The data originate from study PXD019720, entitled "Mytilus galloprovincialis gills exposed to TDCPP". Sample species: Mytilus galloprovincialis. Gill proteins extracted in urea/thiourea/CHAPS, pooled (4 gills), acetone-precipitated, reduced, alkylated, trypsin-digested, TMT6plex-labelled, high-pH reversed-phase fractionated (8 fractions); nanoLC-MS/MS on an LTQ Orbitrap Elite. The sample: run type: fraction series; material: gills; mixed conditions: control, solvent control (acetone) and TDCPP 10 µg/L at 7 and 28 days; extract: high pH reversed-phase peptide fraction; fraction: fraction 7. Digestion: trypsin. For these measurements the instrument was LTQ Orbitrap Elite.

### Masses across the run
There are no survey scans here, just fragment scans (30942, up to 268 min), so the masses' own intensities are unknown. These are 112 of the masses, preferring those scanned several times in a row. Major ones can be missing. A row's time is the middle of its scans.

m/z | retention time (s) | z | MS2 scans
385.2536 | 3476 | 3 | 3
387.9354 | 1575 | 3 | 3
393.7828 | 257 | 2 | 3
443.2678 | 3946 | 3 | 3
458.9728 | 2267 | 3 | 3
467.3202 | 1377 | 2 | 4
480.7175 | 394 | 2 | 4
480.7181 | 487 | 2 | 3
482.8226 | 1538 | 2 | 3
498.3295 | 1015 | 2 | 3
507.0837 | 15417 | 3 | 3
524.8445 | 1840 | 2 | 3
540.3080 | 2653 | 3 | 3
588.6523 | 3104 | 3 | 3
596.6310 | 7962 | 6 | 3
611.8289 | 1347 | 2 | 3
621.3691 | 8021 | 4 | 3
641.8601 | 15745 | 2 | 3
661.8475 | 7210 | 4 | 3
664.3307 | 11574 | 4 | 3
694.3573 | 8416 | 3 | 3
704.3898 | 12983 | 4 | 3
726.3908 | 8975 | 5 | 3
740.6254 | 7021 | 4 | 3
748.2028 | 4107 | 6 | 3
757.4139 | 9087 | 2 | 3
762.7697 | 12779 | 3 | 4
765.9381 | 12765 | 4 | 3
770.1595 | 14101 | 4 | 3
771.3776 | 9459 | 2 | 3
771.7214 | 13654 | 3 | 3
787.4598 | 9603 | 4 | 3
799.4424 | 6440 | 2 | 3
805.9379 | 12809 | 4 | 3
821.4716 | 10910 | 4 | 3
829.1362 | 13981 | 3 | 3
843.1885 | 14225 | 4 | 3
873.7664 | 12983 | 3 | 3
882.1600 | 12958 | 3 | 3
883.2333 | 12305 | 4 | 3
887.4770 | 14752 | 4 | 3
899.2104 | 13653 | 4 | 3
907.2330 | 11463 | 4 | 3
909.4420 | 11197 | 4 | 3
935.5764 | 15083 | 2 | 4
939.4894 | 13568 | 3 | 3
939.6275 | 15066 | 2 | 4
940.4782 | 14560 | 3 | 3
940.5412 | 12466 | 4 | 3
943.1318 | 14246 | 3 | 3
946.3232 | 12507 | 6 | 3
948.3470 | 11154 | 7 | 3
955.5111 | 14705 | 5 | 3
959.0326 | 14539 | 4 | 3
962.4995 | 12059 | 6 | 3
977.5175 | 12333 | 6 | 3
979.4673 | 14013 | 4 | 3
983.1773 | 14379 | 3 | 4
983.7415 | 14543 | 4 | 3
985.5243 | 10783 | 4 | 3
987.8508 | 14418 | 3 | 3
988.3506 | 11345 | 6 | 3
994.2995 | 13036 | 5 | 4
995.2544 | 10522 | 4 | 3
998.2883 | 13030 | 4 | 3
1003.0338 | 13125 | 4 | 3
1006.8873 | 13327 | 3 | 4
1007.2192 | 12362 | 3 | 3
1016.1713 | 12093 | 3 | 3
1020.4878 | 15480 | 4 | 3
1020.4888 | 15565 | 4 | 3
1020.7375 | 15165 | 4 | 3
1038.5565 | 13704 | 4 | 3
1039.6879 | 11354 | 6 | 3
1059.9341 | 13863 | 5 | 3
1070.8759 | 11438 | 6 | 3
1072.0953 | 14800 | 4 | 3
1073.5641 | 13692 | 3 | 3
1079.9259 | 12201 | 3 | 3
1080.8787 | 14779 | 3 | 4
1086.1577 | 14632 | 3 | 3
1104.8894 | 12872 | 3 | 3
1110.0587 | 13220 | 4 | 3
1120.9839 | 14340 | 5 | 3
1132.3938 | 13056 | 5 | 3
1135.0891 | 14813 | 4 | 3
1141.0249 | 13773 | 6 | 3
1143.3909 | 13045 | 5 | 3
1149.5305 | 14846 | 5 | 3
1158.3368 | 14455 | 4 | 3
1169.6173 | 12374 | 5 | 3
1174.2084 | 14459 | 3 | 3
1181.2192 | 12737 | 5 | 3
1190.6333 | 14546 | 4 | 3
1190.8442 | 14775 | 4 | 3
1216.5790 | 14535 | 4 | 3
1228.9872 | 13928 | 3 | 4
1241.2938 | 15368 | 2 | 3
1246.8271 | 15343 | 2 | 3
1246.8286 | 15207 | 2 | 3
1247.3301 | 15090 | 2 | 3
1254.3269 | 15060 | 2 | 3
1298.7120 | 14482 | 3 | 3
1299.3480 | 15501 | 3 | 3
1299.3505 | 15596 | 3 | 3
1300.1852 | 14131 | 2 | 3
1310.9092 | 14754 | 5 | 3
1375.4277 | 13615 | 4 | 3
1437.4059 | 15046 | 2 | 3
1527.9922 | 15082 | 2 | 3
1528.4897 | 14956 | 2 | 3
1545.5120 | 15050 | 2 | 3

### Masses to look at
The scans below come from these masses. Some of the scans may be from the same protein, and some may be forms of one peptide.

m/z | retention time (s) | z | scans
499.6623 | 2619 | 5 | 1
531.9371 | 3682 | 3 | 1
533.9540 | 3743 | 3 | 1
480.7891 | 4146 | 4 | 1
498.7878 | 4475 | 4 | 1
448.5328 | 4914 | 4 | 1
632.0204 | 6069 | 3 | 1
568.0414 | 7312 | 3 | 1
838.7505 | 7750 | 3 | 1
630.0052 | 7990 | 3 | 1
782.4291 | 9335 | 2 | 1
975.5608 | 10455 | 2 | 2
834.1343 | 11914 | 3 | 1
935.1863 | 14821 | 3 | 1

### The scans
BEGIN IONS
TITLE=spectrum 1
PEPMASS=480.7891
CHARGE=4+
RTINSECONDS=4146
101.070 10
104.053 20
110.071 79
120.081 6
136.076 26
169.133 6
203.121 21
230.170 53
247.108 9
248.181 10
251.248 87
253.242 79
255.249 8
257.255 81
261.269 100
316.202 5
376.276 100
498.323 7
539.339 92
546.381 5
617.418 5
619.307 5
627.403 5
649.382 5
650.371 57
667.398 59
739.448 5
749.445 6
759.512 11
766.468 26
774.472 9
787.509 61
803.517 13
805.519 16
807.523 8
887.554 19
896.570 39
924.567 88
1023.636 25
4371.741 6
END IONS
Peptide call: (tmt)-K(tmt)AEHVMVQYK(tmt)
Conf.: 99%
Ion assignments: 376.276: y1 +K(tmt); 539.339: y2 +Y; 667.398: y3 +Q; 766.468: y4 +V; 787.509: b3 +(tmt)-K(tmt)AE; 924.567: b4 +H; 1023.636: b5 +V; 650.371: y3-NH3; 749.445: y4-NH3; 759.512: a3; 896.570: a4; 101.070: imm(Q); 104.053: imm(M); 110.071: imm(H); 136.076: imm(Y); 230.170: whole tag

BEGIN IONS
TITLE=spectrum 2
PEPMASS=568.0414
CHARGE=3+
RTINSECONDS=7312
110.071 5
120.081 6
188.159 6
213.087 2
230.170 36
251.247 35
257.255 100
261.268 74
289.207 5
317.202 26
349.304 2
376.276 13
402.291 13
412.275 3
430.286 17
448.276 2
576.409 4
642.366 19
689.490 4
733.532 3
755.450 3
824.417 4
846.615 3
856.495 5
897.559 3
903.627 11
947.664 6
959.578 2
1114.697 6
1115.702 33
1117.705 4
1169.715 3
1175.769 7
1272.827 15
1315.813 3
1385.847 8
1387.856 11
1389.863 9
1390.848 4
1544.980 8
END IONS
Peptide call: (tmt)-SIPDLTLK(tmt)K(tmt)
Conf.: 99%
Ion assignments: 376.276: y1 +K(tmt); 733.532: y2 +K(tmt); 846.615: y3 +L; 947.664: y4 +T; 1175.769: y6 +DL; 1272.827: y7 +P; 317.202: b1 +(tmt)-S; 430.286: b2 +I; 642.366: b4 +PD; 755.450: b5 +L; 856.495: b6 +T; 412.275: b2-H2O; 289.207: a1; 402.291: a2; 897.559: internal-PDLTLK(tmt); 230.170: whole tag

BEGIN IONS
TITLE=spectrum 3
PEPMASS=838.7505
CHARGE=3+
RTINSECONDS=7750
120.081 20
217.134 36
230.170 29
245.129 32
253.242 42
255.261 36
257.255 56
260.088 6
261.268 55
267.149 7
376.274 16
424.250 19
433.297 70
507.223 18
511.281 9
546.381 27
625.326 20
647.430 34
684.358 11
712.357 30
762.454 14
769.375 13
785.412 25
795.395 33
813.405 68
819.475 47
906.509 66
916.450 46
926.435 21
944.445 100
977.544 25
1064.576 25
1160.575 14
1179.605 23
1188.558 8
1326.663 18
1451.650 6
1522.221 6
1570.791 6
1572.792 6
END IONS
Peptide call: (tmt)-GHSNSTMPFFDSASGDTLGK(tmt)
Conf.: 99%
Ion assignments: 376.274: y1 +K(tmt); 433.297: y2 +G; 546.381: y3 +L; 647.430: y4 +T; 762.454: y5 +D; 819.475: y6 +G; 906.509: y7 +S; 977.544: y8 +A; 1064.576: y9 +S; 1179.605: y10 +D; 1326.663: y11 +F; 1570.791: y13 +PF; 424.250: b2 +(tmt)-GH; 511.281: b3 +S; 625.326: b4 +N; 712.357: b5 +S; 813.405: b6 +T; 944.445: b7 +M; 1188.558: b9 +PF; 795.395: b6-H2O; 926.435: b7-H2O; 684.358: a5; 785.412: a6; 916.450: a7; 1160.575: a9; 217.134: internal-PF-CO; 245.129: internal-PF; 260.088: internal-SGD; 507.223: internal-PFFD; 120.081: imm(F); 230.170: whole tag

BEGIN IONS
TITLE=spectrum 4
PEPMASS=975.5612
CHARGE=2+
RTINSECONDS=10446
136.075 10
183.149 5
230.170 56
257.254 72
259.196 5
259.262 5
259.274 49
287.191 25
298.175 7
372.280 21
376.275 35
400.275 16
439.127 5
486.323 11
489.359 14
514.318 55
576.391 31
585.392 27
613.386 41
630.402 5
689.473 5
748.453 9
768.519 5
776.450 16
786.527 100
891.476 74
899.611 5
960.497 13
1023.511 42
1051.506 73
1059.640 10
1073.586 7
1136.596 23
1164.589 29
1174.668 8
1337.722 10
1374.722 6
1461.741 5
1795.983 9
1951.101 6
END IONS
Peptide call: none found

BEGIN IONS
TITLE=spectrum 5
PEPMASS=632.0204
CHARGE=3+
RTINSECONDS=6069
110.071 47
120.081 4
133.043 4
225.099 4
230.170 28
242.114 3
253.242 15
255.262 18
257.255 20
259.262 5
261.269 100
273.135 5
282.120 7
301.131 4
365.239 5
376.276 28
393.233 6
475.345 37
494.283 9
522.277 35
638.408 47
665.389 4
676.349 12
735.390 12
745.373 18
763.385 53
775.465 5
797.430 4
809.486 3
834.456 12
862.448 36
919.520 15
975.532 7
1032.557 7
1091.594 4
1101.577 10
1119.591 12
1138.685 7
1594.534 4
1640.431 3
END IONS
Peptide call: (tmt)-YEPGSVIGSHYVK(tmt)
Conf.: 99%
Ion assignments: 376.276: y1 +K(tmt); 475.345: y2 +V; 638.408: y3 +Y; 775.465: y4 +H; 919.520: y6 +GS; 393.233: b1 +(tmt)-Y; 522.277: b2 +E; 676.349: b4 +PG; 763.385: b5 +S; 862.448: b6 +V; 975.532: b7 +I; 1032.557: b8 +G; 1119.591: b9 +S; 745.373: b5-H2O; 1101.577: b9-H2O; 365.239: a1; 494.283: a2; 735.390: a5; 834.456: a6; 1091.594: a9; 225.099: internal-SH; 242.114: internal-PGS; 273.135: internal-HY-CO; 282.120: internal-GSH; 301.131: internal-HY; 110.071: imm(H); 230.170: whole tag

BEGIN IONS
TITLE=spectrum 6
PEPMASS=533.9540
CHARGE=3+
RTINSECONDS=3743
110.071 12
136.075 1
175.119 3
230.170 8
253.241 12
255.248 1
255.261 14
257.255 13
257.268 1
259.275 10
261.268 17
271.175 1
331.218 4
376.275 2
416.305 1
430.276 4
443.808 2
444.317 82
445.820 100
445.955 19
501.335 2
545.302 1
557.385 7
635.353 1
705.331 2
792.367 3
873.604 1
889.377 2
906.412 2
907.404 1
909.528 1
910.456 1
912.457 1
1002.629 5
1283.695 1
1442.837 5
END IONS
Peptide call: (tmt)-TIIHNSC(cam)DAALR
Conf.: 90%
Ion assignments: 175.119: y1 +R; 430.276: y4 +AAL; 545.302: y5 +D; 705.331: y6 +C(cam); 792.367: y7 +S; 906.412: y8 +N; 331.218: b1 +(tmt)-T; 557.385: b3 +II; 271.175: y2-NH3; 889.377: y8-NH3; 416.305: a2; 110.071: imm(H); 230.170: whole tag

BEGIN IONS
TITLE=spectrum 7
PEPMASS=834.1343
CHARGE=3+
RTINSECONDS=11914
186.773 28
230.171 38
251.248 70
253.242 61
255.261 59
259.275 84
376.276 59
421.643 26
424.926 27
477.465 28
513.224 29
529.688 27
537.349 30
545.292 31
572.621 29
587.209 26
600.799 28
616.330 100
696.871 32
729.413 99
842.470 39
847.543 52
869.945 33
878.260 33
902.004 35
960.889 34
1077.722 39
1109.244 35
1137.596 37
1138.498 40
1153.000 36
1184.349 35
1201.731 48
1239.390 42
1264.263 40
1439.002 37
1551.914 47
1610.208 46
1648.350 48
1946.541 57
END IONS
Peptide call: (tmt)-EWAIPGGMVEPGSLVSATIK(tmt)
Conf.: 90%
Ion assignments: 376.276: y1 +K(tmt); 847.543: y6; 1201.731: y10; 545.292: b2 +(tmt)-EW; 616.330: b3 +A; 729.413: b4 +I; 230.171: whole tag

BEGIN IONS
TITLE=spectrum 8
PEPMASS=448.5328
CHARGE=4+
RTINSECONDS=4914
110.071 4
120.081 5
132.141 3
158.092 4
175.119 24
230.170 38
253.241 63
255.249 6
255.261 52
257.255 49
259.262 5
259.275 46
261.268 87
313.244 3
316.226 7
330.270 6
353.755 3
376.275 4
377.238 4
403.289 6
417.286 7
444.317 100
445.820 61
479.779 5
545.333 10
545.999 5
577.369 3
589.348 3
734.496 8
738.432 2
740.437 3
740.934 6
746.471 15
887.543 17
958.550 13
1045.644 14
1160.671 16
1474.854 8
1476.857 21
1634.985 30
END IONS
Peptide call: (tmt)-FK(tmt)VPDDK(tmt)VR
Conf.: 99%
Ion assignments: 175.119: y1 +R; 316.226: y3++ +K(tmt)V; 746.471: y4 +D; 958.550: y6 +PD; 479.779: y6++; 377.238: b1 +(tmt)-F; 734.496: b2 +K(tmt); 417.286: b3++ +V; 1045.644: b5 +PD; 1160.671: b6 +D; 158.092: y1-NH3; 120.081: imm(F); 230.170: whole tag

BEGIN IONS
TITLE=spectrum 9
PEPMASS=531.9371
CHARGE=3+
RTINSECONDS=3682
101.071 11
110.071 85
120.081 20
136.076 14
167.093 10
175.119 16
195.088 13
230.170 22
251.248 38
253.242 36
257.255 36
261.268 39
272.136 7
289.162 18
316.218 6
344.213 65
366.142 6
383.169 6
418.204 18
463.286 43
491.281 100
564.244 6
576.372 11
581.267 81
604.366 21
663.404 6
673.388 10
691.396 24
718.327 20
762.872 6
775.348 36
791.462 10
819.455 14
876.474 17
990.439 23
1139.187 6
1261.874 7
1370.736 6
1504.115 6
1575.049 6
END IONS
Peptide call: (tmt)-NFISQGHYENR
Conf.: 99%
Ion assignments: 175.119: y1 +R; 289.162: y2 +N; 418.204: y3 +E; 581.267: y4 +Y; 718.327: y5 +H; 775.348: y6 +G; 990.439: y8 +SQ; 344.213: b1 +(tmt)-N; 491.281: b2 +F; 604.366: b3 +I; 691.396: b4 +S; 819.455: b5 +Q; 876.474: b6 +G; 272.136: y2-NH3; 564.244: y4-NH3; 673.388: b4-H2O; 316.218: a1; 463.286: a2; 576.372: a3; 663.404: a4; 791.462: a5; 167.093: internal-GH-CO; 195.088: internal-GH; 101.071: imm(Q); 110.071: imm(H); 120.081: imm(F); 136.076: imm(Y); 230.170: whole tag

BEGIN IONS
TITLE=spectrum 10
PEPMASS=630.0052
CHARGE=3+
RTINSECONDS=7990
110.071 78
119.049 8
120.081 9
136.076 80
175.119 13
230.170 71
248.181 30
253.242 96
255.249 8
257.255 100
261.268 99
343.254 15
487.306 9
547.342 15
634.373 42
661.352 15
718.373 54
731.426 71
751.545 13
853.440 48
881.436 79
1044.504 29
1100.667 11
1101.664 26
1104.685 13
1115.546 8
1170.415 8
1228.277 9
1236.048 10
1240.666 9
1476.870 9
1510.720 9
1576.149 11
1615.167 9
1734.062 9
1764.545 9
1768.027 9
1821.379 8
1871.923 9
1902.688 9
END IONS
Peptide call: (tmt)-WTGSGYYLPSGNK(tmt)
Conf.: 99%
Ion assignments: 547.342: y3 +GNK(tmt); 634.373: y4 +S; 731.426: y5 +P; 661.352: b4; 718.373: b5 +G; 881.436: b6 +Y; 1044.504: b7 +Y; 853.440: a6; 136.076: imm(Y); 230.170: whole tag

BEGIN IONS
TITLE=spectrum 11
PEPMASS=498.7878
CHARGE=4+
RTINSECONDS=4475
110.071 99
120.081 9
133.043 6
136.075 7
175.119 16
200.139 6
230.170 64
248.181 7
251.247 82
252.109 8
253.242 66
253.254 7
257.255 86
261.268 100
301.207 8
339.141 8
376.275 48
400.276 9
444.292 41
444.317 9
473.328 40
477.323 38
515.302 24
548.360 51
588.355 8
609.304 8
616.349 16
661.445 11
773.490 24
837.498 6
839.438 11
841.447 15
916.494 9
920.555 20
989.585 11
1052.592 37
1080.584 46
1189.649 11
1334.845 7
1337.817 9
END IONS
Peptide call: (tmt)-AK(tmt)DFC(cam)HNIATK(tmt)
Conf.: 99%
Ion assignments: 376.275: y1 +K(tmt); 477.323: y2 +T; 548.360: y3 +A; 661.445: y4 +I; 301.207: b1 +(tmt)-A; 773.490: b3 +K(tmt)D; 920.555: b4 +F; 1080.584: b5 +C(cam); 1052.592: a5; 110.071: imm(H); 120.081: imm(F); 133.043: imm(C(cam)); 230.170: whole tag

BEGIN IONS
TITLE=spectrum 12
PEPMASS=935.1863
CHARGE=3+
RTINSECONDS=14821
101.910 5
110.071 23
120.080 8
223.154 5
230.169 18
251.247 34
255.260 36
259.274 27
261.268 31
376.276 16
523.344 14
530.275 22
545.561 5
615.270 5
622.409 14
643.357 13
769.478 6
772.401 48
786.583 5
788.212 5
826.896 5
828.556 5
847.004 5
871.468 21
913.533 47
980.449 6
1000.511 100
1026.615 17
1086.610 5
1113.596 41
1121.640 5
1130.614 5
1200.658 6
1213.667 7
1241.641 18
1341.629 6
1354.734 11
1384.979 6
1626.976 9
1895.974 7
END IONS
Peptide call: (tmt)-GQDIEVEIQLTANHLGSFVFK(tmt)
Conf.: 99%
Ion assignments: 376.276: y1 +K(tmt); 523.344: y2 +F; 622.409: y3 +V; 769.478: y4 +F; 913.533: y6 +GS; 1026.615: y7 +L; 530.275: b3 +(tmt)-GQD; 643.357: b4 +I; 772.401: b5 +E; 871.468: b6 +V; 1000.511: b7 +E; 1113.596: b8 +I; 1354.734: b10 +QL; 110.071: imm(H); 120.080: imm(F); 230.169: whole tag

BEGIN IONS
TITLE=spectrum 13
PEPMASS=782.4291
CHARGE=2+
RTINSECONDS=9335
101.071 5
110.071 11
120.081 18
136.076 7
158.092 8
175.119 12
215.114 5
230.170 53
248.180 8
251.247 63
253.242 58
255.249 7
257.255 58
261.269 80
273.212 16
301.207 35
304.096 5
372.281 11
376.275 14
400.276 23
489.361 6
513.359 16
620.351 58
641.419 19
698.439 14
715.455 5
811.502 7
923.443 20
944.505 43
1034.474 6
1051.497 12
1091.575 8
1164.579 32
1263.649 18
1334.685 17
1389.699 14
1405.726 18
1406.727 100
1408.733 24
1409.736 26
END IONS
Peptide call: (tmt)-AVLQGMDFQLGR
Conf.: 99%
Ion assignments: 175.119: y1 +R; 620.351: y5; 923.443: y8 +GMD; 1051.497: y9 +Q; 1164.579: y10 +L; 1263.649: y11 +V; 301.207: b1 +(tmt)-A; 400.276: b2 +V; 513.359: b3 +L; 641.419: b4 +Q; 698.439: b5 +G; 944.505: b7 +MD; 1091.575: b8 +F; 158.092: y1-NH3; 215.114: y2-NH3; 1034.474: y9-NH3; 273.212: a1; 372.281: a2; 304.096: internal-GMD; 101.071: imm(Q); 120.081: imm(F); 230.170: whole tag

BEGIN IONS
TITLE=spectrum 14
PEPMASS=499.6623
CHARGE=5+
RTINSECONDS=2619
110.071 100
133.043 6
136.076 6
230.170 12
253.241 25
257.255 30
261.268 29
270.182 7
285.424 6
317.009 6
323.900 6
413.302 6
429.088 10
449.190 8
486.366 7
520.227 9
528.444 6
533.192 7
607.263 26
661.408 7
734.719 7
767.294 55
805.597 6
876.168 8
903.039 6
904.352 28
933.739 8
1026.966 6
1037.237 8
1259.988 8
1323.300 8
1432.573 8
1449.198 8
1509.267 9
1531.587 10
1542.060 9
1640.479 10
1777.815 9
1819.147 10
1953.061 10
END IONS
Peptide call: (tmt)-TK(tmt)DPNHAAVVVHC(cam)SAGC(cam)GR
Conf.: 90%
Ion assignments: 449.190: y4; 520.227: y5 +A; 607.263: y6 +S; 767.294: y7 +C(cam); 904.352: y8 +H; 270.182: internal-AVV; 110.071: imm(H); 133.043: imm(C(cam)); 230.170: whole tag

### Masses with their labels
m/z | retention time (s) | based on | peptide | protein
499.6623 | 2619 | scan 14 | (tmt)-TK(tmt)DPNHAAVVVHC(cam)SAGC(cam)GR | protein-tyrosine-phosphatase (A0A8B6H1I7)
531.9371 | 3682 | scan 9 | (tmt)-NFISQGHYENR | Vacuolar proton pump subunit B (A0A8B6E240)
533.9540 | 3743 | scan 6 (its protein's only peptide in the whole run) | (tmt)-TIIHNSC(cam)DAALR | Ig-like domain-containing protein (A0A8B6EEH3) (rests on one peptide)
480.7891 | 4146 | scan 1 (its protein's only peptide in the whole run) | (tmt)-K(tmt)AEHVMVQYK(tmt) | UspA domain-containing protein (A0A8B6DM95) (rests on one peptide)
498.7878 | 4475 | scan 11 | (tmt)-AK(tmt)DFC(cam)HNIATK(tmt) | Myosin VII (A0A8B6H951)
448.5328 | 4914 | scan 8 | (tmt)-FK(tmt)VPDDK(tmt)VR | ADP-ribose pyrophosphatase (A0A8B6BNP6)
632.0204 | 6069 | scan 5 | (tmt)-YEPGSVIGSHYVK(tmt) | Chitin-binding type-4 domain-containing protein (A0A8B6E4C4)
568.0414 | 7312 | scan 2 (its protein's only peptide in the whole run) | (tmt)-SIPDLTLK(tmt)K(tmt) | WSC domain-containing protein (A0A3L5TS35) (rests on one peptide)
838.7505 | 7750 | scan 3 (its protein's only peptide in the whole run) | (tmt)-GHSNSTMPFFDSASGDTLGK(tmt) | Erythrocyte membrane protein band 4.1 (A0A8B6FT17) (rests on one peptide)
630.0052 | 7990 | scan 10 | (tmt)-WTGSGYYLPSGNK(tmt) | Uncharacterized protein (A0A8B6FB62)
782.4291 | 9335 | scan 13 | (tmt)-AVLQGMDFQLGR | Myosin VII (A0A8B6H951)
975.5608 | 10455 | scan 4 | unlabelled | -
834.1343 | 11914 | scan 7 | (tmt)-EWAIPGGMVEPGSLVSATIK(tmt) | ADP-ribose pyrophosphatase (A0A8B6BNP6)
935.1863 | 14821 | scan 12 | (tmt)-GQDIEVEIQLTANHLGSFVFK(tmt) | Chitin-binding type-4 domain-containing protein (A0A8B6E4C4)

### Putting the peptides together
- Scans 5 and 12: 2 peptides of Chitin-binding type-4 domain-containing protein (MGAL_10B015000, A0A8B6E4C4). These scans cover residues 98-118 and 150-162 of its 354 residues.
- Scans 7 and 8: 2 peptides of ADP-ribose pyrophosphatase (MGAL_10B033370, A0A8B6BNP6). These scans cover residues 82-90 and 213-232 of its 342 residues.
- Scans 11 and 13: 2 peptides of Myosin VII (MGAL_10B076755, A0A8B6H951). These scans cover residues 715-726 and 1893-1903 of its 2182 residues.